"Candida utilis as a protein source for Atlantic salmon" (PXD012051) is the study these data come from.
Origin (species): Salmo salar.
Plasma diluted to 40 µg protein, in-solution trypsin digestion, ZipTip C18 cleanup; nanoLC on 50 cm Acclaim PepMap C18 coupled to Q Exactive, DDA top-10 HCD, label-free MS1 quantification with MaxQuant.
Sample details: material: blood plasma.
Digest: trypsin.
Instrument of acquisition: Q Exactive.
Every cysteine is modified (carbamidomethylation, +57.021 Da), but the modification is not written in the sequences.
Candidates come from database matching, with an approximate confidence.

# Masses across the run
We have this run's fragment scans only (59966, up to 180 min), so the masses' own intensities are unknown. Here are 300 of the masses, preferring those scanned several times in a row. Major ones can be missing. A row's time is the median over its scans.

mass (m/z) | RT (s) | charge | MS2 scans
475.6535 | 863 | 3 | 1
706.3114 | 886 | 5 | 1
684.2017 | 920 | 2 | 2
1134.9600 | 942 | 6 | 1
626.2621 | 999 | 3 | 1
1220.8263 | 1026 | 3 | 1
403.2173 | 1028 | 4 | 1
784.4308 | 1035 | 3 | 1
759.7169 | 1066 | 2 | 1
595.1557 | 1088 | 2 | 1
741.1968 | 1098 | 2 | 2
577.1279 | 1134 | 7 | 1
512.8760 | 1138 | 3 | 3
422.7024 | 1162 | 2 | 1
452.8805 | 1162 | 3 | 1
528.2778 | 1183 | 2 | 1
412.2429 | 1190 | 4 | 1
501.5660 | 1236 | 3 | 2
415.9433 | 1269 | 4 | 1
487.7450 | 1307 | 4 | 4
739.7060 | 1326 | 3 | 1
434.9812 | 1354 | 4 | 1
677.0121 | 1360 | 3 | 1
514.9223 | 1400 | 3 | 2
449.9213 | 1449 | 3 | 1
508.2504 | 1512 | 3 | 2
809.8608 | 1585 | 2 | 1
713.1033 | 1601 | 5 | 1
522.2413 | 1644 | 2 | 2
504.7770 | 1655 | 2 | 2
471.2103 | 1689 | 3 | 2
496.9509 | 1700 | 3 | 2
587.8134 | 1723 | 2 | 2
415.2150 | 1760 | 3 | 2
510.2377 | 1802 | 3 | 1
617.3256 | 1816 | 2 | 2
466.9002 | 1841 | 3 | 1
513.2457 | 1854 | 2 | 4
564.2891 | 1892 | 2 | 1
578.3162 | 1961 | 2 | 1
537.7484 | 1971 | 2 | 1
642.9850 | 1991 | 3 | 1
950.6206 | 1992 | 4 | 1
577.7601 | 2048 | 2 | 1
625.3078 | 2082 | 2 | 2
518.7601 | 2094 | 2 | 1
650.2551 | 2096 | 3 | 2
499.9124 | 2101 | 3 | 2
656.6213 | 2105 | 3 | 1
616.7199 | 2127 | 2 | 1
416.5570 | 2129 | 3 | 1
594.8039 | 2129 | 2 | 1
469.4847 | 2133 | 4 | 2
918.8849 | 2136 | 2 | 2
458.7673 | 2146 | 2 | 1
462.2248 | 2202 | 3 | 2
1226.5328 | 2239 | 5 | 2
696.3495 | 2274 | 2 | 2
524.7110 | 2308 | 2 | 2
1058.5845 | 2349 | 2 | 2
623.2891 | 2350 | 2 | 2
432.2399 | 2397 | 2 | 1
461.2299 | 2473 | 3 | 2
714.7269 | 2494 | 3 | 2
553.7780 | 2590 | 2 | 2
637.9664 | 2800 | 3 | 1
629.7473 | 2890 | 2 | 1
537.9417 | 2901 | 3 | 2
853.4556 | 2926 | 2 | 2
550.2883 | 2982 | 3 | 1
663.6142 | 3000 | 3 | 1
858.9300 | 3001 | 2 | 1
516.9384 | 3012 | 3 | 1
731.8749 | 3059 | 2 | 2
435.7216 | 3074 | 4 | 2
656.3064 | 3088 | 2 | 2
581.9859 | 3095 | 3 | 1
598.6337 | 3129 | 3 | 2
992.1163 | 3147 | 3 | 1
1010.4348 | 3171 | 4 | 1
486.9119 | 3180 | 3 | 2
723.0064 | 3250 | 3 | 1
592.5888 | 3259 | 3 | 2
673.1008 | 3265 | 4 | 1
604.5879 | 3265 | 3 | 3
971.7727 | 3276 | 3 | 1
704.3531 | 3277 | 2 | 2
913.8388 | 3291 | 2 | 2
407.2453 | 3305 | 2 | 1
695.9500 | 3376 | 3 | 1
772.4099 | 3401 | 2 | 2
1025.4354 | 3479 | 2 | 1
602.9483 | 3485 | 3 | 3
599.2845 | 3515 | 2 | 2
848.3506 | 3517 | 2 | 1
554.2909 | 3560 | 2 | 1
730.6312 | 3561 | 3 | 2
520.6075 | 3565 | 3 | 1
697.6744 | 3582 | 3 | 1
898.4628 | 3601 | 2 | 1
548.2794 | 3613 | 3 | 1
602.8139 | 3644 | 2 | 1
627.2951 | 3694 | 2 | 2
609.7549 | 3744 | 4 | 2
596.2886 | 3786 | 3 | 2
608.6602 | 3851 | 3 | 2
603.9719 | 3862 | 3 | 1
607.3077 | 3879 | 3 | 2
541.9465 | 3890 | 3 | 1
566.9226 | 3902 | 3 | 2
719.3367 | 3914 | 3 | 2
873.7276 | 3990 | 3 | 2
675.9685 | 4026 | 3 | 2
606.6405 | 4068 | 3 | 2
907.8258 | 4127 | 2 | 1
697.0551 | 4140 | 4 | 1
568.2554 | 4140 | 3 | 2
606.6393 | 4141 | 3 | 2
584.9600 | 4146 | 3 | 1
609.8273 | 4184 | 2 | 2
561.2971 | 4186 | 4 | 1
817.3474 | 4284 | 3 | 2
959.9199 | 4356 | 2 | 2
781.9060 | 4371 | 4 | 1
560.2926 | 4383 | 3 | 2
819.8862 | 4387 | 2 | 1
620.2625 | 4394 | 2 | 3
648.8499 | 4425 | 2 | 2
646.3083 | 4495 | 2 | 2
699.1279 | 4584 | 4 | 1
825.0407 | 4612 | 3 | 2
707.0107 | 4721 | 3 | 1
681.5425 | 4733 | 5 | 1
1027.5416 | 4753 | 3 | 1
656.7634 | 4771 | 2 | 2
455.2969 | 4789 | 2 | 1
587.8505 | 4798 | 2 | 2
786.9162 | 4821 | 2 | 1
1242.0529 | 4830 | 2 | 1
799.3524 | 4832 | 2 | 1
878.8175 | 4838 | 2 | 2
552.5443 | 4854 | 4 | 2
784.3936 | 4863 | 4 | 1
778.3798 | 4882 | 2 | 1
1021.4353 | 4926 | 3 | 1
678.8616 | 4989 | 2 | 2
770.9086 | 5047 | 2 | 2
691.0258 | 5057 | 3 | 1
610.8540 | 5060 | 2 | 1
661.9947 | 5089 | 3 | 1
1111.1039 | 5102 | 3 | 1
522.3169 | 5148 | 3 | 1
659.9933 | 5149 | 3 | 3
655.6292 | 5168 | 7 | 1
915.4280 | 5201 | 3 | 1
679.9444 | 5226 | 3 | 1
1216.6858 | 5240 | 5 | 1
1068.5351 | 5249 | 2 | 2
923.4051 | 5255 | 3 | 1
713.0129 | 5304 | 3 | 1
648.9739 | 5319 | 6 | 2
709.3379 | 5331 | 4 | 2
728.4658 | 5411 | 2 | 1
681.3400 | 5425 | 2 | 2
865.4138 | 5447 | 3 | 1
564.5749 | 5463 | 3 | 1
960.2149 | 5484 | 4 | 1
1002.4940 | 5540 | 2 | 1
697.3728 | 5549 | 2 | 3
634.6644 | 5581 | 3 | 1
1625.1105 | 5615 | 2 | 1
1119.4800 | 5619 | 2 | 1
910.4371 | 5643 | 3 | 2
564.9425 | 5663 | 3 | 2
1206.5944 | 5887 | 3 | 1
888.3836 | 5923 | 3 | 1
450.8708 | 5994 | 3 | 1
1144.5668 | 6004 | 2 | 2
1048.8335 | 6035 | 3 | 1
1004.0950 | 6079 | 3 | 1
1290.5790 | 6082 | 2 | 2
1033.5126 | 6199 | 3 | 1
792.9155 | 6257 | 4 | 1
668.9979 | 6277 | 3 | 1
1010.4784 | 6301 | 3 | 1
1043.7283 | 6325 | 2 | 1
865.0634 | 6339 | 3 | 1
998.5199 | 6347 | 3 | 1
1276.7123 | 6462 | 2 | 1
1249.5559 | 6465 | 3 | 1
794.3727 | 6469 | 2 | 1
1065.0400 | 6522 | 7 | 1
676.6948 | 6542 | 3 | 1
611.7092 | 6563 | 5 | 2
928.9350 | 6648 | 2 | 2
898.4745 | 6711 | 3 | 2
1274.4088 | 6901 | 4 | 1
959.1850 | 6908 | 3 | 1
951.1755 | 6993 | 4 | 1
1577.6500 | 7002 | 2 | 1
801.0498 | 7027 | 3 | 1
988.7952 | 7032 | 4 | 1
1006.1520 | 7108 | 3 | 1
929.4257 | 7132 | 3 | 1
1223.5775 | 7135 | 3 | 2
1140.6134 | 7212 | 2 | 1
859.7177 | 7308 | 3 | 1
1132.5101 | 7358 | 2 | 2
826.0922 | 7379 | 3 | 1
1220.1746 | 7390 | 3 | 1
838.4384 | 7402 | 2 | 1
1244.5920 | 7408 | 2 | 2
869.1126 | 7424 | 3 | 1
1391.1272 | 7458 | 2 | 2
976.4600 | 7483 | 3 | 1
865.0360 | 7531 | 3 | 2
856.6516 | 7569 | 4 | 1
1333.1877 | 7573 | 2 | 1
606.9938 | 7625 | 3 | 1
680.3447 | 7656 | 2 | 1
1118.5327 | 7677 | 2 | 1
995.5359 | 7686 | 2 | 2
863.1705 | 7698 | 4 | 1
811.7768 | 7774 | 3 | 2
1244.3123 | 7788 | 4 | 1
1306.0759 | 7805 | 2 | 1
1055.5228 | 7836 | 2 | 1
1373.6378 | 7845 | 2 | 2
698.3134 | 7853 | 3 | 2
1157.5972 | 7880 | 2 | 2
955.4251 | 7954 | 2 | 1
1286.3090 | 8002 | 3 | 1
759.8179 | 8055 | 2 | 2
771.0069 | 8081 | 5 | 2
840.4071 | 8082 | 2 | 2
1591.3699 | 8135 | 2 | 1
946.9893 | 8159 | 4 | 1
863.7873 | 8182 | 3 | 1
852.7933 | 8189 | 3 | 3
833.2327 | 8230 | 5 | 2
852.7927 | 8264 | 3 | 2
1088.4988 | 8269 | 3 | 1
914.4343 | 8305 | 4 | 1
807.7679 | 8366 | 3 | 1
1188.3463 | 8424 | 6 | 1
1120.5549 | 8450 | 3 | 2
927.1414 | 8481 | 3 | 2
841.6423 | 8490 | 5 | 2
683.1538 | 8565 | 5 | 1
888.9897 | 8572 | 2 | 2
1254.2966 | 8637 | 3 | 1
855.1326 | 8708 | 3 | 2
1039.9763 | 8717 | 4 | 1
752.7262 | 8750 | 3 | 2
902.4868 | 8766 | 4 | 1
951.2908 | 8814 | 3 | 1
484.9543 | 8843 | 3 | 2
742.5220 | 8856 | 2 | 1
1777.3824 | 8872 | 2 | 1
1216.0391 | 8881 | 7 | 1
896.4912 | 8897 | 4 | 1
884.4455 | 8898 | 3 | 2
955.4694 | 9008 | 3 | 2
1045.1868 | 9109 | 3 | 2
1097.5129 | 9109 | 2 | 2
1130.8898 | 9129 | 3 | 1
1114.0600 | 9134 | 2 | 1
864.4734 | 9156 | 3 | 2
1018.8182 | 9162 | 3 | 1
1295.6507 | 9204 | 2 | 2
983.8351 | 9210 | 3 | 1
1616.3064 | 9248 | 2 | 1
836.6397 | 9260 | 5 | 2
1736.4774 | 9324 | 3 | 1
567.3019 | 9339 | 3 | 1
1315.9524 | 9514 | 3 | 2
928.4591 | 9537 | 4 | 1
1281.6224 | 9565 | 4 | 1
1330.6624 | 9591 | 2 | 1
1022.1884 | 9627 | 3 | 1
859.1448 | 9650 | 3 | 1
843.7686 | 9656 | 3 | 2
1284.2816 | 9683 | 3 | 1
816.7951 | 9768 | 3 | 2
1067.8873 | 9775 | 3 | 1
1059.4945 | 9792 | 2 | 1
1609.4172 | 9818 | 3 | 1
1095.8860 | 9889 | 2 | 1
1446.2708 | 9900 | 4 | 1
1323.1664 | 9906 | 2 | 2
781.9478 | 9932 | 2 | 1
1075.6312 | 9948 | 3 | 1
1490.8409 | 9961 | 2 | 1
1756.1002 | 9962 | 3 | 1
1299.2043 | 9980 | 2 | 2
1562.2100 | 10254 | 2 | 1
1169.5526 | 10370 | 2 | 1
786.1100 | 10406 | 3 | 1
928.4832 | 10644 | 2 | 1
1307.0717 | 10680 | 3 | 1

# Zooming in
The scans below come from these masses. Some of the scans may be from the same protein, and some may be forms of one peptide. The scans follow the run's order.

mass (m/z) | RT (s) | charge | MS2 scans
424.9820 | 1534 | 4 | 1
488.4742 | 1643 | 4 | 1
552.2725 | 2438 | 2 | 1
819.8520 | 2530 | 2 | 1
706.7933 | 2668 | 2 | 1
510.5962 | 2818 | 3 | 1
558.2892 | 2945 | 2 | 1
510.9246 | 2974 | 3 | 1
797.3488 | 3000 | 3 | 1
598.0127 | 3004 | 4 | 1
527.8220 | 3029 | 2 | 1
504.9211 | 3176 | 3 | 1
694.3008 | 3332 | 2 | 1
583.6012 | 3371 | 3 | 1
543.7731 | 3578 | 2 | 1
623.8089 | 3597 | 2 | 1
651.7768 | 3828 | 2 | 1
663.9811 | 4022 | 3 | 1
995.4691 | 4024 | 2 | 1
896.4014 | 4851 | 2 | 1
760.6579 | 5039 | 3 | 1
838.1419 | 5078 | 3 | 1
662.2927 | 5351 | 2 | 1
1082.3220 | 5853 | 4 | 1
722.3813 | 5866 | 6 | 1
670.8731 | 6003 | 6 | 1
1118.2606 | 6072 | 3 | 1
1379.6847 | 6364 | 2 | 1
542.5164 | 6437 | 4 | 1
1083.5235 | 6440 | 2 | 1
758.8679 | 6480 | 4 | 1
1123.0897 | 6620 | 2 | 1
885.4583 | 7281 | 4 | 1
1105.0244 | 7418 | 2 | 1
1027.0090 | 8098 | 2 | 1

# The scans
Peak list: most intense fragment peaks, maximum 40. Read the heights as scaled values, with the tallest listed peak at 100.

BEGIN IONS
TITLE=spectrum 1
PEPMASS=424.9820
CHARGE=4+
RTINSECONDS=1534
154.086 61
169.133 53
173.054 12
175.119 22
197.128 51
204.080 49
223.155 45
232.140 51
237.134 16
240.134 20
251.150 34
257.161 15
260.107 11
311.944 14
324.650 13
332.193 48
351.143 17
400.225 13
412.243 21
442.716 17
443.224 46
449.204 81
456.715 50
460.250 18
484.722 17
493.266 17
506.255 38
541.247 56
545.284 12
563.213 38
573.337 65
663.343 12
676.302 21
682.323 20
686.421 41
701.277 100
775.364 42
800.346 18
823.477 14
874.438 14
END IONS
What it could be:
1. VCAGHHIVHIIQGQK (99%)
Peaks accounted for: 257.161 (y2-H2O); 260.107 (b2); 332.193 (y3); 412.243 (y7^2); 443.224 (y4-NH3); 460.250 (y4); 506.255 (b9^2); 573.337 (y5); 686.421 (y6); 775.364 (b7); 823.477 (y7); 874.438 (b8)

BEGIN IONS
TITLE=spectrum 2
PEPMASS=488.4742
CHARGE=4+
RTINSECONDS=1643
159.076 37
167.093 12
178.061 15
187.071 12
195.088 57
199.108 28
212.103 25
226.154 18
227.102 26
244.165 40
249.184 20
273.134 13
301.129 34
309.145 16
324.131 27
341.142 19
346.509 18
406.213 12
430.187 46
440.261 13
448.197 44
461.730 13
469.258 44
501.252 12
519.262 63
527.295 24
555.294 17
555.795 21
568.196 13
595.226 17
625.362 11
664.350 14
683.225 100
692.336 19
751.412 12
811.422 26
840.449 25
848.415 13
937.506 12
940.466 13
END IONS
What it could be:
1. HYFM(ox)SCPNFGHGGKAPK (90%)
Peaks accounted for: 226.154 (y2-H2O); 244.165 (y2); 273.134 (a2); 301.129 (b2); 430.187 (b3-H2O); 448.197 (b3); 555.294 (y11^2); 555.795 (y11^2+i); 595.226 (b4); 751.412 (y8)

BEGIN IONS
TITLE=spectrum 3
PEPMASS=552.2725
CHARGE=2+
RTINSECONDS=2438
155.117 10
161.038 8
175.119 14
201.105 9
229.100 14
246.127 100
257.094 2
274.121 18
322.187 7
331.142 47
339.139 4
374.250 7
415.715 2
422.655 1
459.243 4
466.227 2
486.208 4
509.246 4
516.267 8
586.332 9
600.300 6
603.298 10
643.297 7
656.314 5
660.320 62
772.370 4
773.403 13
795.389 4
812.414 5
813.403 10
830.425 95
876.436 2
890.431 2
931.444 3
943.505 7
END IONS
What it could be:
1. CLGLGSGHFR (99%)
Peaks accounted for: 175.119 (y1); 246.127 (a2); 274.121 (b2); 322.187 (y2); 331.142 (b3); 339.139 (internal GSGH); 415.715 (y8^2); 459.243 (y3); 516.267 (y4); 603.298 (y5); 643.297 (y6-NH3); 660.320 (y6); 773.403 (y7); 812.414 (y8-H2O); 813.403 (y8-NH3); 830.425 (y8); 943.505 (y9)

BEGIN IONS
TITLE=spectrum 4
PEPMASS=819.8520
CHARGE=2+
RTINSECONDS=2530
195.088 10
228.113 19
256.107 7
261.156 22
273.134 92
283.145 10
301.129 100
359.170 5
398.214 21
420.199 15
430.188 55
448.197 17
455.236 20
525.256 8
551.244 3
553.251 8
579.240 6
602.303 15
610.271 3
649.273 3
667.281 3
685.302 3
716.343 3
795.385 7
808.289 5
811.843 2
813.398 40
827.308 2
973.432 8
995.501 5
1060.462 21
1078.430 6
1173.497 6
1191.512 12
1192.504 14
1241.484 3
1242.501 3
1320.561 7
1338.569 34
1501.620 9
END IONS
What it could be:
1. HYFMSCPNFGHGGK (99%)
Peaks accounted for: 195.088 (internal GH); 261.156 (y3); 273.134 (a2); 301.129 (b2); 359.170 (internal PNF); 398.214 (y4); 420.199 (a3); 430.188 (b3-H2O); 448.197 (b3); 455.236 (y5); 551.244 (a4); 553.251 (internal PNFGH); 579.240 (b4); 602.303 (y6); 610.271 (internal PNFGHG); 716.343 (y7); 808.289 (b6-H2O); 813.398 (y8); 973.432 (y9); 1060.462 (y10); 1173.497 (y11-H2O); 1191.512 (y11); 1241.484 (b10); 1320.561 (y12-H2O); 1338.569 (y12); 1501.620 (y13)

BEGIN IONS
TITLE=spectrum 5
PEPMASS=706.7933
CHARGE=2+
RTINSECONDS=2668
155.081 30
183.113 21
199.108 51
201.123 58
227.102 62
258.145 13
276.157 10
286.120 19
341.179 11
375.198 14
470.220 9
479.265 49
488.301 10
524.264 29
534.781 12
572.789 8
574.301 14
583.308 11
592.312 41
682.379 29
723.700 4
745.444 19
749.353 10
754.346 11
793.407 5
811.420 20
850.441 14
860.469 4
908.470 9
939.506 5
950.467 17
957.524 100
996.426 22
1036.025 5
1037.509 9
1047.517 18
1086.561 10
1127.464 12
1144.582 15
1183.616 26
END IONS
What it could be:
1. GPMMSCTCLGNGK (90%)
Peaks accounted for: 155.081 (b2); 286.120 (b3); 375.198 (y4); 749.353 (y7); 996.426 (y9); 1127.464 (y10)

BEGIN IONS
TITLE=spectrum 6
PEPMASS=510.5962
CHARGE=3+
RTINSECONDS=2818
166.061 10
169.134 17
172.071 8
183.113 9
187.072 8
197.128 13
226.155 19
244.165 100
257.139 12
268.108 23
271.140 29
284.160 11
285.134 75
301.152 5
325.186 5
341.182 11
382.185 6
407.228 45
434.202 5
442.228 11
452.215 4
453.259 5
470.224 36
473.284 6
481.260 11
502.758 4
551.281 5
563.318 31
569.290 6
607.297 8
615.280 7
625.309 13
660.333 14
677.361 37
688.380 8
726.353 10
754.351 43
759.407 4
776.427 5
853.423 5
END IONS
What it could be:
1. FHPVSGEVNGVYPK (99%)
Peaks accounted for: 169.134 (internal PV-CO); 172.071 (internal NG); 187.072 (internal GE); 197.128 (internal PV); 226.155 (y2-H2O); 244.165 (y2); 257.139 (a2); 271.140 (internal VNG); 284.160 (internal PVS); 285.134 (b2); 341.182 (internal PVSG); 382.185 (b3); 407.228 (y3); 434.202 (internal NGVY); 453.259 (a4); 470.224 (internal PVSGE); 481.260 (b4); 563.318 (y5); 569.290 (internal PVSGEV); 607.297 (b6-H2O); 625.309 (b6); 660.333 (y6-NH3); 677.361 (y6); 726.353 (a7); 754.351 (b7); 759.407 (y7-NH3); 776.427 (y7); 853.423 (b8)

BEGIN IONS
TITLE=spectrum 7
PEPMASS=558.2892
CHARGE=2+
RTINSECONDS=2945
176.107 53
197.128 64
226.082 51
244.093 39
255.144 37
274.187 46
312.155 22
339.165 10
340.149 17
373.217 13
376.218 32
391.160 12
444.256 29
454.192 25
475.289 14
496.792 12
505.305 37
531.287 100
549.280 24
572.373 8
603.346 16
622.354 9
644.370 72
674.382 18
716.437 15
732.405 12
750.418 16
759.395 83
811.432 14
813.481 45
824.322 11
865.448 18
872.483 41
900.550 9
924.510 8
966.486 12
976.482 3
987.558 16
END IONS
What it could be:
1. QDIDLSATPR (99%)
Peaks accounted for: 226.082 (b2-H2O); 244.093 (b2); 255.144 (y2-NH3); 339.165 (b3-H2O); 340.149 (b3-NH3); 373.217 (y3); 444.256 (y4); 454.192 (b4-H2O); 531.287 (y5); 549.280 (parent-H2O^2); 644.370 (y6); 759.395 (y7); 872.483 (y8)

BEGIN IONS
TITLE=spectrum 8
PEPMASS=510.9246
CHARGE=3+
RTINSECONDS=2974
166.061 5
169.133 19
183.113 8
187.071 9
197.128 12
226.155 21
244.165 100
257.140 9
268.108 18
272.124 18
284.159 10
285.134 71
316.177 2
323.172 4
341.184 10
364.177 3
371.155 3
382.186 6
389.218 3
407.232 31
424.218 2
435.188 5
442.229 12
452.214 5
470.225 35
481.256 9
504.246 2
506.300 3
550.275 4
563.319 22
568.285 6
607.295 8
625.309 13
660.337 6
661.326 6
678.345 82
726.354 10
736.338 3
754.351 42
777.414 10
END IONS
Relative to scan 6, this peptide measures about 0.99 Da heavier. The peaks in common include that scan's b2, b3, b4, b6, b7, y2, y3 and y5. Moved by the same mass: scan 6's y6 to 678.345, y7 to 777.414.
What it could be:
1. FHPVSGEVN(deam)GVYPK (99%)
Peaks accounted for: 169.133 (internal PV-CO); 187.071 (internal GE); 197.128 (internal PV); 226.155 (y2-H2O); 244.165 (y2); 257.140 (a2); 272.124 (internal VN(deam)G); 284.159 (internal PVS); 285.134 (b2); 341.184 (internal PVSG); 364.177 (b3-H2O); 382.186 (b3); 389.218 (y3-H2O); 407.232 (y3); 435.188 (internal N(deam)GVY); 470.225 (internal PVSGE); 481.256 (b4); 506.300 (y4); 550.275 (b5-H2O); 563.319 (y5); 568.285 (b5); 607.295 (b6-H2O); 625.309 (b6); 678.345 (y6); 726.354 (a7); 736.338 (b7-H2O); 754.351 (b7); 777.414 (y7)

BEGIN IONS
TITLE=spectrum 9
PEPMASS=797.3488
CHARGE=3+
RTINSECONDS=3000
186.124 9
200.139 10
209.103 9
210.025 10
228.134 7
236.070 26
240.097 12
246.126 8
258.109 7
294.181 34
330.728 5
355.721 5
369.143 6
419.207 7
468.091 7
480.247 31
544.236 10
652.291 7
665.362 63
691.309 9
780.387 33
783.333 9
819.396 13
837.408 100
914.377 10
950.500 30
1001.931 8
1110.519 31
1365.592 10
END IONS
What it could be:
1. QEEKGPMMSCTCLGN(deam)GKGEFK picked at isotope +1 (90%)
Peaks accounted for: 186.124 (internal KG); 240.097 (b2-H2O); 258.109 (b2); 294.181 (y2); 369.143 (b3-H2O); 419.207 (y8^2); 480.247 (y4); 652.291 (b6-NH3); 665.362 (y6); 780.387 (y7); 783.333 (b7-NH3); 819.396 (y8-H2O); 837.408 (y8); 914.377 (b8-NH3); 950.500 (y9); 1001.931 (y18^2); 1110.519 (y10)

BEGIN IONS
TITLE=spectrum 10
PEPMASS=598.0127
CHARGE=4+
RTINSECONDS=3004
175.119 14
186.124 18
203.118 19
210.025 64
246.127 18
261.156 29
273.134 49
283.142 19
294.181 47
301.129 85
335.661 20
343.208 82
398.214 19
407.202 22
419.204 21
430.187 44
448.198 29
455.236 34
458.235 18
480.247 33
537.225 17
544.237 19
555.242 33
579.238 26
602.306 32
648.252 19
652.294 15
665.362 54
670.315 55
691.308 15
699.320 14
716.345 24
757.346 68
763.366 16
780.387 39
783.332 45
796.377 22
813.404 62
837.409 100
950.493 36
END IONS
What it could be:
1. QEEKGPMMSCTCLGN(deam)GKGEFK (90%)
Peaks accounted for: 294.181 (y2); 419.204 (y8^2); 480.247 (y4); 555.242 (b5-NH3); 652.294 (b6-NH3); 665.362 (y6); 763.366 (y7-NH3); 780.387 (y7); 783.332 (b7-NH3); 837.409 (y8); 950.493 (y9)

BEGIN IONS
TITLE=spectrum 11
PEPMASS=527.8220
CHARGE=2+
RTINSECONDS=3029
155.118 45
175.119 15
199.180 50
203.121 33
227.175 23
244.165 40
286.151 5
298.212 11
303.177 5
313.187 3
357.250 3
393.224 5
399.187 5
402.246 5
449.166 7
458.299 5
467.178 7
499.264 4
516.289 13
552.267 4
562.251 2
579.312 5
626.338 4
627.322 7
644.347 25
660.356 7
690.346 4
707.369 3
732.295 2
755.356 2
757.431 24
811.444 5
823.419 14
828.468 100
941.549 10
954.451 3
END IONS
What it could be:
1. IIALQNVQR (99%)
Peaks accounted for: 175.119 (y1); 199.180 (a2); 227.175 (b2); 286.151 (y2-NH3); 298.212 (b3); 303.177 (y2); 313.187 (internal ALQ); 402.246 (y3); 499.264 (y4-NH3); 516.289 (y4); 627.322 (y5-NH3); 644.347 (y5); 757.431 (y6); 811.444 (y7-NH3); 828.468 (y7); 941.549 (y8)

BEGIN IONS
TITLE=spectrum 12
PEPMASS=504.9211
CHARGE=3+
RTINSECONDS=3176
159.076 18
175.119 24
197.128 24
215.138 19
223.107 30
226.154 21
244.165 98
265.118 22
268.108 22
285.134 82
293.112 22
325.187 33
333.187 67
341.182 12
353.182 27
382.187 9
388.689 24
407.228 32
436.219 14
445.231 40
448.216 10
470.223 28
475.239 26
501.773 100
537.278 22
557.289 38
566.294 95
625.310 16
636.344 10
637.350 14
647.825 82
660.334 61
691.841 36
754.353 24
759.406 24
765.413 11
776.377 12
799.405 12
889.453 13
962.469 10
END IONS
Relative to scan 6, the neutral mass is about 17.03 Da lighter. The peaks in common include that scan's b2, b3, b6, b7, y2 and y3. Shifted by that mass: scan 6's y6 to 660.334, y7 to 759.406.
What it could be:
1. FHPVSGEVN(-nh3)GVYPK (70%)
Peaks accounted for: 226.154 (y2-H2O); 244.165 (y2); 285.134 (b2); 341.182 (internal PVSG); 353.182 (internal VN(-nh3)GV); 382.187 (b3); 407.228 (y3); 470.223 (internal PVSGE); 625.310 (b6); 660.334 (y6); 754.353 (b7); 759.406 (y7)

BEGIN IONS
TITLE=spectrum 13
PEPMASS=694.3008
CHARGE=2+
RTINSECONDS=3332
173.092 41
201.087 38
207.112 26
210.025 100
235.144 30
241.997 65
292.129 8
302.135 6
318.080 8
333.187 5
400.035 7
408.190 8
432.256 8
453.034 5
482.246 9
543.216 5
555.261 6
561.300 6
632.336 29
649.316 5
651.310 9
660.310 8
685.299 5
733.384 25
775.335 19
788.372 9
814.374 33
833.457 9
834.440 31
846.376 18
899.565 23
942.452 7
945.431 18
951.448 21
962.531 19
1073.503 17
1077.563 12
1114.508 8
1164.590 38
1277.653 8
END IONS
What it could be:
1. GSEYYHYESPR (75%)
Peaks accounted for: 651.310 (y5); 685.299 (parent-H2O^2); 788.372 (y6); 951.448 (y7); 1114.508 (y8)

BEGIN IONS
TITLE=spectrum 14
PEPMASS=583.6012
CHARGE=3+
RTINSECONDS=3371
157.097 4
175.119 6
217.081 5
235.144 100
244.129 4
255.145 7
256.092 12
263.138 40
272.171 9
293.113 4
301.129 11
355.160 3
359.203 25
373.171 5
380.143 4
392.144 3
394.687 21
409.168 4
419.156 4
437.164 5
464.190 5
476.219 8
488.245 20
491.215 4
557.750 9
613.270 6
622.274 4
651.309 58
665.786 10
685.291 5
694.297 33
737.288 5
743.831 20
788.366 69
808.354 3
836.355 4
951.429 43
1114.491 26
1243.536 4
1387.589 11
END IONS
What it could be:
1. VYVGSEYYHYESPR (99%)
Peaks accounted for: 157.097 (internal VG); 175.119 (y1); 217.081 (internal SE); 235.144 (a2); 244.129 (internal VGS); 255.145 (y2-NH3); 263.138 (b2); 272.171 (y2); 293.113 (internal EY); 301.129 (internal YH); 359.203 (y3); 373.171 (internal VGSE); 380.143 (internal SEY); 394.687 (y6^2); 437.164 (internal GSEY); 464.190 (internal YYH); 476.219 (y7^2); 488.245 (y4); 557.750 (y8^2); 613.270 (y9-H2O^2); 622.274 (y9^2); 651.309 (y5); 665.786 (y10^2); 685.291 (y11-H2O^2); 694.297 (y11^2); 743.831 (y12^2); 788.366 (y6); 951.429 (y7); 1114.491 (y8); 1243.536 (y9); 1387.589 (y11)

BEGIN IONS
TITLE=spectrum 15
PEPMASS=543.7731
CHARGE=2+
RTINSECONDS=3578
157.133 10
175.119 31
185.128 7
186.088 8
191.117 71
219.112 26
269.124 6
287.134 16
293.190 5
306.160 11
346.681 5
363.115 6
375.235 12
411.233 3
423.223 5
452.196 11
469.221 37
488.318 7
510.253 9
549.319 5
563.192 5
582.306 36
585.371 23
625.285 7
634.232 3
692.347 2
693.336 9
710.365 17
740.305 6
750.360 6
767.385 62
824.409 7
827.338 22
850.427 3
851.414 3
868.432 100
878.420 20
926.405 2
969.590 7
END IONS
What it could be:
1. AFTGQIYMR (99%)
Peaks accounted for: 175.119 (y1); 186.088 (internal GQ); 191.117 (a2); 219.112 (b2); 269.124 (internal TGQ-H2O); 287.134 (internal TGQ); 306.160 (y2); 452.196 (y3-NH3); 469.221 (y3); 582.306 (y4); 693.336 (y5-NH3); 710.365 (y5); 750.360 (y6-NH3); 767.385 (y6); 850.427 (y7-H2O); 851.414 (y7-NH3); 868.432 (y7)

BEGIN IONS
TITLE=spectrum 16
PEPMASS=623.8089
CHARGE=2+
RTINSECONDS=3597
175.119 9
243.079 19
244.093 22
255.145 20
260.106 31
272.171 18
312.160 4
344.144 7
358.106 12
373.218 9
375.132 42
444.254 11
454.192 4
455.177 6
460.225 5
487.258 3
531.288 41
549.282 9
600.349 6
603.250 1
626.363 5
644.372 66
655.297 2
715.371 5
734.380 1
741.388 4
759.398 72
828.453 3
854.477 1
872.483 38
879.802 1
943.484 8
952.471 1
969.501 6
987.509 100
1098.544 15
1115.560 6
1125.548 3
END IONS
Relative to scan 7, the neutral mass is about 131.04 Da heavier. Shared peaks include that scan's y3, y4, y5, y6, y7 and y8. Shifted by that mass: that scan's b2 to 375.132 (b3 here).
What it could be:
1. MQDIDLSATPR (99%)
Peaks accounted for: 175.119 (y1); 243.079 (b2-NH3); 244.093 (internal QD); 255.145 (y2-NH3); 260.106 (b2); 272.171 (y2); 344.144 (internal DID); 358.106 (b3-NH3); 373.218 (y3); 375.132 (b3); 444.254 (y4); 531.288 (y5); 549.282 (y10-H2O^2); 626.363 (y6-H2O); 644.372 (y6); 741.388 (y7-H2O); 759.398 (y7); 854.477 (y8-H2O); 872.483 (y8); 969.501 (y9-H2O); 987.509 (y9); 1098.544 (y10-NH3); 1115.560 (y10)

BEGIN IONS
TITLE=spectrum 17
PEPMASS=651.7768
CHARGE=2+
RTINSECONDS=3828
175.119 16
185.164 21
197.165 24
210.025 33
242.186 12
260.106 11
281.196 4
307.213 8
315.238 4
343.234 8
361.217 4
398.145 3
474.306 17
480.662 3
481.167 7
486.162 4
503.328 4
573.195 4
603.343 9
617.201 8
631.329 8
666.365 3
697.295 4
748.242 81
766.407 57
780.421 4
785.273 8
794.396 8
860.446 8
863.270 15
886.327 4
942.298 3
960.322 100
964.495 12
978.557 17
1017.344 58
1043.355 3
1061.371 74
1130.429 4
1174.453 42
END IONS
What it could be:
1. KITPDMMGCVE with a sodium ion in place of a proton (+21.982 Da); the site is not settled (90%)
Peaks accounted for: 242.186 (b2); 260.106 (internal CV); 315.238 (a3); 343.234 (b3); 486.162 (y4); 617.201 (y5); 748.242 (y6); 863.270 (y7); 960.322 (y8); 1043.355 (y9-H2O); 1061.371 (y9); 1174.453 (y10)

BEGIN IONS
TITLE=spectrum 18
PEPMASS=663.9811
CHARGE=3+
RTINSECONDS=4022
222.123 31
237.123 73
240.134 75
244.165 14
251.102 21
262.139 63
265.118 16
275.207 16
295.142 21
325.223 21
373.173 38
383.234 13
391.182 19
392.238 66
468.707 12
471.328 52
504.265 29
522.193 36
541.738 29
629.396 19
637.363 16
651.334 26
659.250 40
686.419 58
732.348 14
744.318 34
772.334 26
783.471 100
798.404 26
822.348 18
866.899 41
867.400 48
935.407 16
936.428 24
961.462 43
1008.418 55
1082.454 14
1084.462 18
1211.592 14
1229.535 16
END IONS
What it could be:
1. EKPGDHDHIYFFLEDK (99%)
Peaks accounted for: 240.134 (b2-H2O); 262.139 (y2); 373.173 (y3-H2O); 391.182 (y3); 504.265 (y4); 522.193 (internal PGDHD); 651.334 (y5); 659.250 (internal PGDHDH); 732.348 (y11^2); 798.404 (y6); 866.899 (y14^2); 867.400 (y14^2+i); 961.462 (y7)
Another precursor seems to contribute: TYFSHWADLSPGSAPVKK/3 at m/z 664.34, with 265.118 (b2); 275.207 (y2); 471.328 (y4); 629.396 (y6); 686.419 (y7); 783.471 (y8); 1008.418 (b8)

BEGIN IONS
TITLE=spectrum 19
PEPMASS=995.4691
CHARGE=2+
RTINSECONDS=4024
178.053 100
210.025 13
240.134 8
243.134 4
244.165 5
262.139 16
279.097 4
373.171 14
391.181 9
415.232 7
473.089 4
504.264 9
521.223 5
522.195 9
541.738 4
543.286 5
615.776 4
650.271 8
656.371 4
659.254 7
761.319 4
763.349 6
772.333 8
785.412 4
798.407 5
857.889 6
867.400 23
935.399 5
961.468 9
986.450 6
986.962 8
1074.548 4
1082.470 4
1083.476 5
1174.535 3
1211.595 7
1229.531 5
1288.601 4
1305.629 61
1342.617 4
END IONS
Same neutral mass as scan 18, in a different charge state and at about the same time. Shared peaks include that scan's y2, y3, y4, y6 and y7.
What it could be:
1. EKPGDHDHIYFFLEDK (90%)
Peaks accounted for: 240.134 (b2-H2O); 262.139 (y2); 373.171 (y3-H2O); 391.181 (y3); 504.264 (y4); 522.195 (internal PGDHD); 659.254 (internal PGDHDH); 761.319 (b7-H2O); 798.407 (y6); 857.889 (y14-H2O^2); 961.468 (y7); 986.962 (parent-NH3^2); 1074.548 (y8); 1174.535 (b10-H2O); 1211.595 (y9)

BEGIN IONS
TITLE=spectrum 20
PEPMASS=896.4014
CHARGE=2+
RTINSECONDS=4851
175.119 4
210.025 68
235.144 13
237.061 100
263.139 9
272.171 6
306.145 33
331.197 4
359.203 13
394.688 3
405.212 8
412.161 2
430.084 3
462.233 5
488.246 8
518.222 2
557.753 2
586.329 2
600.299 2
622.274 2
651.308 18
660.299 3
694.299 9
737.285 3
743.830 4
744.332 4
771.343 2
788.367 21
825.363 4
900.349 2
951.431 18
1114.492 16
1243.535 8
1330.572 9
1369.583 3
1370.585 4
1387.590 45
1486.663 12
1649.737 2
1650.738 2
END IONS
Relative to scan 14, this peptide measures about 43.01 Da heavier. Shared peaks include that scan's y7, y8, y8^2, y9, y9^2, y11, y11^2 and y12^2. Moved by the same mass: that scan's b2 to 306.145.
What it could be:
1. (carb)-VYVGSEYYHYESPR (85%)
Peaks accounted for: 175.119 (y1); 235.144 (internal YV-CO); 263.139 (internal YV); 272.171 (y2); 306.145 (b2); 359.203 (y3); 405.212 (b3); 462.233 (b4); 488.246 (y4); 557.753 (y8^2); 622.274 (y9^2); 651.308 (y5); 660.299 (b6-H2O); 694.299 (y11^2); 743.830 (y12^2); 744.332 (y12^2+i); 771.343 (y6-NH3); 788.367 (y6); 825.363 (y13^2); 951.431 (y7); 1114.492 (y8); 1243.535 (y9); 1330.572 (y10); 1369.583 (y11-H2O); 1370.585 (y11-H2O+i); 1387.590 (y11); 1486.663 (y12)

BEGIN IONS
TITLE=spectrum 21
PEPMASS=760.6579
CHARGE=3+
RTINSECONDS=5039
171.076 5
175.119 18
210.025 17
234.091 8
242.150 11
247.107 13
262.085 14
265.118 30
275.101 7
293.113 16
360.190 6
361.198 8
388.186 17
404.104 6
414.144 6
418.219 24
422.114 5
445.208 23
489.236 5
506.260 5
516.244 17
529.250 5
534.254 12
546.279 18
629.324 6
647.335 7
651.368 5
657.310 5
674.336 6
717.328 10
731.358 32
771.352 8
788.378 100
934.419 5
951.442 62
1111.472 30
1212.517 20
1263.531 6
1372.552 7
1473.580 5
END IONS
What it could be:
1. EYLGAICTCTCYGGQQGWR (99%)
Peaks accounted for: 175.119 (y1); 234.091 (internal CT-CO); 242.150 (internal LGA); 262.085 (internal CT); 265.118 (a2); 275.101 (b2-H2O); 293.113 (b2); 361.198 (y2); 388.186 (b3-H2O); 404.104 (internal CTC-H2O); 418.219 (y3); 422.114 (internal CTC); 445.208 (b4-H2O); 506.260 (a5); 516.244 (b5-H2O); 529.250 (y4-NH3); 534.254 (b5); 546.279 (y4); 629.324 (b6-H2O); 647.335 (b6); 657.310 (y5-NH3); 674.336 (y5); 731.358 (y6); 771.352 (y7-NH3); 788.378 (y7); 934.419 (y8-NH3); 951.442 (y8); 1111.472 (y9); 1212.517 (y10); 1372.552 (y11)

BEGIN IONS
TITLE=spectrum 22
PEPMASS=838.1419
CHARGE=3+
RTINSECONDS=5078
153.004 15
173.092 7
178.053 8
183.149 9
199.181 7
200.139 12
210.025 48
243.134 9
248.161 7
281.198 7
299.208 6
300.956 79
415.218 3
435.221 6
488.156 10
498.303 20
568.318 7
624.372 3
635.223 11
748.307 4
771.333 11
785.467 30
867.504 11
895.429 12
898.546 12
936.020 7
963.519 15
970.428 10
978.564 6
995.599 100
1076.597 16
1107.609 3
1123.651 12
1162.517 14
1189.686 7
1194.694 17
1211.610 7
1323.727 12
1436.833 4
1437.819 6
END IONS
What it could be:
1. AKVETITGYLIEAQPLGGSRPAIK (90%)
Peaks accounted for: 200.139 (b2); 243.134 (internal IE); 281.198 (b3-H2O); 299.208 (b3); 435.221 (internal ITGY); 498.303 (y10^2); 568.318 (internal PLGGSR); 624.372 (b6-H2O); 785.467 (y8); 898.546 (y9); 936.020 (y18^2); 963.519 (b9); 978.564 (y10-NH3); 995.599 (y10); 1076.597 (b10); 1107.609 (y21^2); 1123.651 (y11); 1189.686 (b11); 1194.694 (y12); 1323.727 (y13); 1436.833 (y14)

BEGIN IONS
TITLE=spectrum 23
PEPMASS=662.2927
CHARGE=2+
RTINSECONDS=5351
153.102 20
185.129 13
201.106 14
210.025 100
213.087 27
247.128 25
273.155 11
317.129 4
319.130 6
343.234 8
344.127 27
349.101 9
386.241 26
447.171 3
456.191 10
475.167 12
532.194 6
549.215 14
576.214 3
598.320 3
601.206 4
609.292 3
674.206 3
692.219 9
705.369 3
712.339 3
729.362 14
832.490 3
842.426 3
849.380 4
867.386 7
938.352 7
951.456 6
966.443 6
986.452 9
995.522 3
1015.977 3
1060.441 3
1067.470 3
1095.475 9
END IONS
What it could be:
1. (carb)-KITPDMMGCVE (35%)
Peaks accounted for: 247.128 (y2); 386.241 (b3); 598.320 (b5); 712.339 (b6-NH3); 729.362 (b6); 938.352 (y8); 1060.441 (b9-NH3)

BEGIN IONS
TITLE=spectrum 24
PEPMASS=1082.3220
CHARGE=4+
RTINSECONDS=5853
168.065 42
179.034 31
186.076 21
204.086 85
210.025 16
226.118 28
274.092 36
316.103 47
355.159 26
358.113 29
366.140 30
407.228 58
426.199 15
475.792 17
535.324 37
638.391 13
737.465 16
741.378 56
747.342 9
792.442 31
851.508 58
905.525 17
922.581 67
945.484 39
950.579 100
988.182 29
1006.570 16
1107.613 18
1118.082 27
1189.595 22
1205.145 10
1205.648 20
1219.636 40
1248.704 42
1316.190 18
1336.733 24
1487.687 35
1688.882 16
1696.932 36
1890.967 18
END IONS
What it could be:
1. RVPVVSVNVPGGSPFGFPEKDTGIPQEAQTQTTIAWKPYK (90%)
Peaks accounted for: 226.118 (internal PQ); 355.159 (internal PQE); 407.228 (y3); 426.199 (internal PQEA); 475.792 (b9^2); 535.324 (y4); 638.391 (b6); 737.465 (b7); 792.442 (y6); 851.508 (b8); 905.525 (y7); 922.581 (a9); 945.484 (y16^2); 950.579 (b9); 1006.570 (y8); 1107.613 (y9); 1248.704 (b13); 1336.733 (y11); 1696.932 (b17)

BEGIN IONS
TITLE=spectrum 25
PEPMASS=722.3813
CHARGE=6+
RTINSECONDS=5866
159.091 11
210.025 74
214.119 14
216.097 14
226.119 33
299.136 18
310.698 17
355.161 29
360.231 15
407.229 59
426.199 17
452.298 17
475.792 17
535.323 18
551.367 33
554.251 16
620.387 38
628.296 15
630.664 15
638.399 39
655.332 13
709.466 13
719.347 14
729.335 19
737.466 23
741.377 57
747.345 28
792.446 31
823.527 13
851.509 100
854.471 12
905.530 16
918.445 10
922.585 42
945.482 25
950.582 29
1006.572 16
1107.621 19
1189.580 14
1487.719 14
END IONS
What it could be:
1. RVPVVSVNVPGGSPFGFPEKDTGIPQEAQTQTTIAWKPYK picked at isotope +3 (80%)
Peaks accounted for: 159.091 (W immonium); 214.119 (internal VN); 226.119 (internal PQ); 299.136 (internal PGGS); 310.698 (b6-H2O^2); 355.161 (internal PQE); 360.231 (b7-H2O^2); 407.229 (y3); 426.199 (internal PQEA); 452.298 (b4); 475.792 (b9^2); 535.323 (y4); 551.367 (b5); 620.387 (b6-H2O); 628.296 (internal PEKDTG); 630.664 (y16^3); 638.399 (b6); 737.466 (b7); 792.446 (y6); 851.509 (b8); 905.530 (y7); 922.585 (a9); 950.582 (b9); 1006.572 (y8); 1107.621 (y9)

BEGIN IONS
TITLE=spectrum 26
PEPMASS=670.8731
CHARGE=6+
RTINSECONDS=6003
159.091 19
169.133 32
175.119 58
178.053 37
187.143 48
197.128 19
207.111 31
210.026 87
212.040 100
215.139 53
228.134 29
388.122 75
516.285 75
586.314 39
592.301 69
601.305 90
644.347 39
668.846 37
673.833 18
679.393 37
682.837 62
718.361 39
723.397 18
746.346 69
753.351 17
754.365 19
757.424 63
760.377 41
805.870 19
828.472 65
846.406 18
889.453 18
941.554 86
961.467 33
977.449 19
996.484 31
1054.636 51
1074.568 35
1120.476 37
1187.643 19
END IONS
What it could be:
1. ELTPRPHAGQNYATISGLRPGTEYIIKIIALQNVQR picked at isotope +2 (90%)
Peaks accounted for: 175.119 (y1); 215.139 (a2); 228.134 (internal VQ); 516.285 (y4); 592.301 (b11-H2O^2); 601.305 (b11^2); 644.347 (y5); 673.833 (b12-H2O^2); 682.837 (b12^2); 718.361 (b13^2); 757.424 (y6); 760.377 (b14-NH3^2); 828.472 (y7); 941.554 (y8); 1054.636 (y9)

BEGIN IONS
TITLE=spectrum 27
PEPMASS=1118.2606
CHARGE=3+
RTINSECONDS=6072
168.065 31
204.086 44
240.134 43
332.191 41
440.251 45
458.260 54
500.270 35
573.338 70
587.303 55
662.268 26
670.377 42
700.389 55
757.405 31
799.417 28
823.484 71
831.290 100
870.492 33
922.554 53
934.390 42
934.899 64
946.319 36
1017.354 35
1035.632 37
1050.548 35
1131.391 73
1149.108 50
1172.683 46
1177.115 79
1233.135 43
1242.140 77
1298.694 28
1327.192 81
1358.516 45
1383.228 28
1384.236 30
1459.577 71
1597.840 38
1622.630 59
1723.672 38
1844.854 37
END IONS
What it could be:
1. SLKEELGIEGPVNAAFVCAGHHIVHIIQGQK picked at isotope +1 (55%)
2. SLKEELGIEGPVN(deam)AAFVCAGHHIVHIIQGQK (25%)
The extra dalton could be deamidation or an isotope peak.
Peaks accounted for under the best match: 332.191 (y3); 440.251 (b4-H2O); 458.260 (b4); 500.270 (b9^2); 573.338 (y5); 587.303 (b5); 700.389 (b6); 757.405 (b7); 799.417 (y14^2); 823.484 (y7); 870.492 (b8); 922.554 (y8); 1035.632 (y9); 1050.548 (y19^2); 1172.683 (y10); 1177.115 (y22^2); 1233.135 (y23-NH3^2); 1383.228 (y26^2); 1597.840 (y14)

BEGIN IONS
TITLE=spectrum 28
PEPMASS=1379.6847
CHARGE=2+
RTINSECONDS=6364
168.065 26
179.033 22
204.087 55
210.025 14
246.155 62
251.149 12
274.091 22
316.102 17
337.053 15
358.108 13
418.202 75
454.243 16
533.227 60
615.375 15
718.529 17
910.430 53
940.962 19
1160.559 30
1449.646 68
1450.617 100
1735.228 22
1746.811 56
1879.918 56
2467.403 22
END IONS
What it could be:
1. TYTITGLEPGTSYTIHIYTIN(deam)GDAR (90%)
Peaks accounted for: 246.155 (y2); 418.202 (y4); 533.227 (y5); 910.430 (y8); 1160.559 (y10); 1879.918 (y17)

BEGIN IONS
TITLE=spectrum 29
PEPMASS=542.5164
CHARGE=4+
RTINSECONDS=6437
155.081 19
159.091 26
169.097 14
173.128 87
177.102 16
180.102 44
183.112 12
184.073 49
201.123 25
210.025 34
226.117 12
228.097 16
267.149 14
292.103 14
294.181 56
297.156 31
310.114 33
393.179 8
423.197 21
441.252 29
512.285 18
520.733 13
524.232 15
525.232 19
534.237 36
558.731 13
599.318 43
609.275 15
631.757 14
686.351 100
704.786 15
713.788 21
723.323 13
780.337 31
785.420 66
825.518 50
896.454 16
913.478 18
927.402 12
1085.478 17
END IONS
What it could be:
1. GDHLWNGFTGPAQVSSAFFK picked at isotope +1 (99%)
Peaks accounted for: 155.081 (internal GP); 159.091 (W immonium); 169.097 (internal PA); 226.117 (internal GPA); 292.103 (b3-H2O); 294.181 (y2); 297.156 (internal PAQ); 310.114 (b3); 393.179 (internal SSAF); 423.197 (b4); 441.252 (y3); 512.285 (y4); 534.237 (b10-H2O^2); 599.318 (y5); 609.275 (b5); 686.351 (y6); 723.323 (b6); 780.337 (b7); 785.420 (y7); 896.454 (y8-NH3); 913.478 (y8); 927.402 (b8); 1085.478 (b10)

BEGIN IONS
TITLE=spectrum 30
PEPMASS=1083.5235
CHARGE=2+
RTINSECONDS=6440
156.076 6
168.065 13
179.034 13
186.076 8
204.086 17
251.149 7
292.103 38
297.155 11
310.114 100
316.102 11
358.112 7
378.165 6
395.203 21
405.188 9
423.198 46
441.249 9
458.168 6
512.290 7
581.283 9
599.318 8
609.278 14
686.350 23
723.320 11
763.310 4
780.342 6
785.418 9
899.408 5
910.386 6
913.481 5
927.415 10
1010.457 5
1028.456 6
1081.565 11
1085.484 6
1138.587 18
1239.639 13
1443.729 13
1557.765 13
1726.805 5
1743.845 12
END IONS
What it could be:
1. GDHLWNGFTGPAQVSSAFFK (99%)
Peaks accounted for: 251.149 (internal HL); 292.103 (b3-H2O); 297.155 (internal PAQ); 310.114 (b3); 395.203 (a4); 405.188 (b4-H2O); 423.198 (b4); 441.249 (y3); 512.290 (y4); 581.283 (a5); 599.318 (y5); 609.278 (b5); 686.350 (y6); 723.320 (b6); 763.310 (b7-NH3); 780.342 (b7); 785.418 (y7); 910.386 (b8-NH3); 913.481 (y8); 927.415 (b8); 1028.456 (b9); 1081.565 (y10); 1085.484 (b10); 1138.587 (y11); 1239.639 (y12); 1443.729 (y14); 1557.765 (y15); 1743.845 (y16)

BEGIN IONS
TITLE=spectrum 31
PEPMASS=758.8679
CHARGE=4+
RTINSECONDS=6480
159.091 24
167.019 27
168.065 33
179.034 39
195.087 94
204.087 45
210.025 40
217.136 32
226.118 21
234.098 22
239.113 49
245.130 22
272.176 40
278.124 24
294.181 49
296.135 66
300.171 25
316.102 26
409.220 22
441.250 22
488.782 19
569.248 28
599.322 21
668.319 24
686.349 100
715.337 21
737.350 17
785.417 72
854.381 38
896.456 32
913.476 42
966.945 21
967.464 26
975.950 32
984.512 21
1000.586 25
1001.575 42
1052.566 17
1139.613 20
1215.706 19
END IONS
What it could be:
1. GHTFFFKGDHLWN(deam)GFTGPAQVSSAFFK picked at isotope +1 (90%)
Peaks accounted for: 159.091 (W immonium); 195.087 (b2); 226.118 (internal GPA); 239.113 (internal HT); 272.176 (internal LW-CO); 278.124 (b3-H2O); 294.181 (y2); 296.135 (b3); 300.171 (internal LW); 441.250 (y3); 599.322 (y5); 686.349 (y6); 785.417 (y7); 896.456 (y8-NH3); 913.476 (y8); 966.945 (b17-H2O^2); 975.950 (b17^2); 984.512 (y9)

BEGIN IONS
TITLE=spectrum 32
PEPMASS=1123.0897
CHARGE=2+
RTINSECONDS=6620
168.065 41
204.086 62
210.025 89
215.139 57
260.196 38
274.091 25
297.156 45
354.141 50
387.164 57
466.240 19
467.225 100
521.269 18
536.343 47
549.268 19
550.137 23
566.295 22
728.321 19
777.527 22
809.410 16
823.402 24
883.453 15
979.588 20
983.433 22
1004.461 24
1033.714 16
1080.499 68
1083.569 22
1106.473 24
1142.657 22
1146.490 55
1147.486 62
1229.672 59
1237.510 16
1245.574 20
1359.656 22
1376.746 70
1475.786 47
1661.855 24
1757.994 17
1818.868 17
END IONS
What it could be:
1. ELANGVDAVFSYSDKIYIIK (90%)
Peaks accounted for: 215.139 (a2); 260.196 (y2); 467.225 (b5-H2O); 536.343 (y4); 566.295 (b6-H2O); 777.527 (y6); 979.588 (y8); 1142.657 (y9); 1229.672 (y10); 1376.746 (y11); 1475.786 (y12); 1661.855 (y14)

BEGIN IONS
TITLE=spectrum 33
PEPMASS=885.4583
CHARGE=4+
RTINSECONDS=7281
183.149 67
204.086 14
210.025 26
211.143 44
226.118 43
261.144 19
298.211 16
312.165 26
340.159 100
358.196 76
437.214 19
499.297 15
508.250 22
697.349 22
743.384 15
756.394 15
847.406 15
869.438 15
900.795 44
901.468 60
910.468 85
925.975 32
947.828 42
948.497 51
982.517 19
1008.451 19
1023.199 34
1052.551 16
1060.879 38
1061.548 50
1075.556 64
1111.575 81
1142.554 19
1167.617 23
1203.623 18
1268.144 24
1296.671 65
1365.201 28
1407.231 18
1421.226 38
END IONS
What it could be:
1. KVNIQCPIECLRPELLADALAEGHIPQNPLE picked at isotope +1 (70%)
Peaks accounted for: 211.143 (b2-NH3); 261.144 (y2); 298.211 (internal LLA); 340.159 (internal PQN); 358.196 (y3); 437.214 (internal EGHI); 697.349 (y6); 743.384 (b6); 756.394 (b12^2); 869.438 (b14^2); 925.975 (b15^2); 947.828 (b25^3); 982.517 (b16^2); 1060.879 (b28^3); 1075.556 (b18^2); 1167.617 (b20^2); 1421.226 (b25^2)

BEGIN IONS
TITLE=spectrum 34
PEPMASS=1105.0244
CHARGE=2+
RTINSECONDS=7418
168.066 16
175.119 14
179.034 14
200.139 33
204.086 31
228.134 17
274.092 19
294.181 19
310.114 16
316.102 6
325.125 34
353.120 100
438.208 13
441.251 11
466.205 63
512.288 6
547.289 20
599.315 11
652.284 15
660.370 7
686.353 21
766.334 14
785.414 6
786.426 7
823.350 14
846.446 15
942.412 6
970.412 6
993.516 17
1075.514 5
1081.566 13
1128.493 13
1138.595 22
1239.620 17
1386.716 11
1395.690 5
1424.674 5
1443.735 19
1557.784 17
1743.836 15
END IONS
Relative to scan 30, this peptide measures about 43.00 Da heavier. Recurring here: scan 30's y6, y7, y10, y11, y12, y14, y15 and y16. Moved by the same mass: scan 30's b3 to 353.120, b4 to 466.205, b5 to 652.284, b6 to 766.334, b7 to 823.350.
What it could be:
1. (carb)-GDHLWNGFTGPAQVSSAFFK (90%)
Peaks accounted for: 200.139 (internal QV-CO); 228.134 (internal QV); 294.181 (y2); 325.125 (a3); 353.120 (b3); 438.208 (a4); 441.251 (y3); 466.205 (b4); 512.288 (y4); 599.315 (y5); 652.284 (b5); 686.353 (y6); 766.334 (b6); 785.414 (y7); 823.350 (b7); 970.412 (b8); 1081.566 (y10); 1128.493 (b10); 1138.595 (y11); 1239.620 (y12); 1386.716 (y13); 1443.735 (y14); 1557.784 (y15); 1743.836 (y16)

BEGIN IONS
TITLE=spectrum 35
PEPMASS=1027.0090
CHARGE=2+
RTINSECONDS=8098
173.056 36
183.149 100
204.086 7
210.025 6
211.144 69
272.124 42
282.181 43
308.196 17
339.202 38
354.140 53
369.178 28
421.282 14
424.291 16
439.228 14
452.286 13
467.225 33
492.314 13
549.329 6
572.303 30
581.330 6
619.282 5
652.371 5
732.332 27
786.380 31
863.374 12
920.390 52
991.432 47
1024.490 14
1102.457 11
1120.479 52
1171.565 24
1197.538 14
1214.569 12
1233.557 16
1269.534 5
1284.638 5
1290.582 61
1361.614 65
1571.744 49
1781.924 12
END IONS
What it could be:
1. (carb)-EVPLPIAGIEAGMCGPDGVK (90%)
Peaks accounted for: 173.056 (b1); 183.149 (internal PL-CO); 211.144 (internal PL); 272.124 (b2); 282.181 (internal PIA); 308.196 (internal PLP); 339.202 (internal PIAG); 369.178 (b3); 421.282 (internal PLPI); 452.286 (internal PIAGI); 492.314 (internal PLPIA); 572.303 (y6); 581.330 (internal PIAGIE); 732.332 (y7); 786.380 (y16^2); 863.374 (y8); 920.390 (y9); 991.432 (y10); 1102.457 (y11-H2O); 1120.479 (y11); 1233.557 (y12); 1290.582 (y13); 1361.614 (y14); 1571.744 (y16)

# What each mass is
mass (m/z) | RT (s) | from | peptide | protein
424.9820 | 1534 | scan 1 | VCAGHHIVHIIQGQK | hpxb
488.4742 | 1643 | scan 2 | HYFM(ox)SCPNFGHGGKAPK | hpxb
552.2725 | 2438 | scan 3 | CLGLGSGHFR | Fibronectin (A0ABM3D8R4)
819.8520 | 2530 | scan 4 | HYFMSCPNFGHGGK | hpxb
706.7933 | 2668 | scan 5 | GPMMSCTCLGNGK | Fibronectin (A0ABM3D8R4)
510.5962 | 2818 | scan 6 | FHPVSGEVNGVYPK | hpxb
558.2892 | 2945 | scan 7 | QDIDLSATPR | hpxb
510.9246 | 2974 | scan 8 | FHPVSGEVN(deam)GVYPK | hpxb
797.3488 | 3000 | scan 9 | QEEKGPMMSCTCLGN(deam)GKGEFK picked at isotope +1 | Fibronectin (A0ABM3D8R4)
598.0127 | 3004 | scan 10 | QEEKGPMMSCTCLGN(deam)GKGEFK | Fibronectin (A0ABM3D8R4)
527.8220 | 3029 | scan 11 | IIALQNVQR | Fibronectin (A0ABM3D8R4)
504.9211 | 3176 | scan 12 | FHPVSGEVN(-nh3)GVYPK (uncertain) | hpxb, if the peptide is right
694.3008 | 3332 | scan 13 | GSEYYHYESPR (uncertain) | hpxb, if the peptide is right
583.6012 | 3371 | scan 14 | VYVGSEYYHYESPR | hpxb
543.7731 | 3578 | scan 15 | AFTGQIYMR | hpxb
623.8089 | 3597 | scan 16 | MQDIDLSATPR | hpxb
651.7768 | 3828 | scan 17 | KITPDMMGCVE, carrying a sodium ion in place of a proton (+21.982 Da) at an undetermined site | hpxb
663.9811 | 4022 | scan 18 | EKPGDHDHIYFFLEDK | hpxb
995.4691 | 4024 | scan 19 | EKPGDHDHIYFFLEDK | hpxb
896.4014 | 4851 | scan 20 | (carb)-VYVGSEYYHYESPR | hpxb
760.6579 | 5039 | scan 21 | EYLGAICTCTCYGGQQGWR | Fibronectin (A0ABM3D8R4)
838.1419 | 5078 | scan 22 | AKVETITGYLIEAQPLGGSRPAIK | Fibronectin (A0ABM3D8R4)
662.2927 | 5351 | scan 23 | (carb)-KITPDMMGCVE (only a guess) | hpxb, if the peptide is right
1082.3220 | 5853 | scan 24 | RVPVVSVNVPGGSPFGFPEKDTGIPQEAQTQTTIAWKPYK | Fibronectin (A0ABM3D8R4)
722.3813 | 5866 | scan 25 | RVPVVSVNVPGGSPFGFPEKDTGIPQEAQTQTTIAWKPYK picked at isotope +3 (uncertain) | Fibronectin (A0ABM3D8R4), if the peptide is right
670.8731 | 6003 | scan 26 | ELTPRPHAGQNYATISGLRPGTEYIIKIIALQNVQR picked at isotope +2 | Fibronectin (A0ABM3D8R4)
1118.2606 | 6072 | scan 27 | SLKEELGIEGPVNAAFVCAGHHIVHIIQGQK picked at isotope +1 (uncertain) | hpxb
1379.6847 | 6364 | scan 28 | TYTITGLEPGTSYTIHIYTIN(deam)GDAR | Fibronectin (A0ABM3D8R4)
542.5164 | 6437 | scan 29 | GDHLWNGFTGPAQVSSAFFK picked at isotope +1 | hpxb
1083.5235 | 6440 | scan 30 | GDHLWNGFTGPAQVSSAFFK | hpxb
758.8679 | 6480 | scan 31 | GHTFFFKGDHLWN(deam)GFTGPAQVSSAFFK picked at isotope +1 | hpxb
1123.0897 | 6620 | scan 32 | ELANGVDAVFSYSDKIYIIK | hpxb
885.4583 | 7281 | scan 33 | KVNIQCPIECLRPELLADALAEGHIPQNPLE picked at isotope +1 (uncertain) | Fibronectin (A0ABM3D8R4), if the peptide is right
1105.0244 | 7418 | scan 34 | (carb)-GDHLWNGFTGPAQVSSAFFK | hpxb
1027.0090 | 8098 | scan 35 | (carb)-EVPLPIAGIEAGMCGPDGVK | hpxb

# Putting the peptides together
- Scans 1, 2, 4, 6, 7, 8, 14, 15, 16, 17, 18, 19, 20, 27, 29, 30, 31, 32, 34 and 35: 15 peptides of Hemopexin (hpxb, A0A1S3MVQ2). These scans cover residues 62-88, 109-124, 218-231, 235-251, 270-278, 297-316, 338-379, 384-417 and 430-440 of its 440 residues. Scans 12, 13 and 23 may belong here too.
- Scans 3, 5, 9, 10, 11, 21, 22, 24, 26 and 28: 9 peptides of Fibronectin (LOC100380696, A0ABM3D8R4). These scans cover residues 1941-1964, 1973-1997, 2056-2091, 2190-2229, 2338-2347, 2370-2390 and 2414-2432 of its 2492 residues. Scans 25 and 33 may belong here too.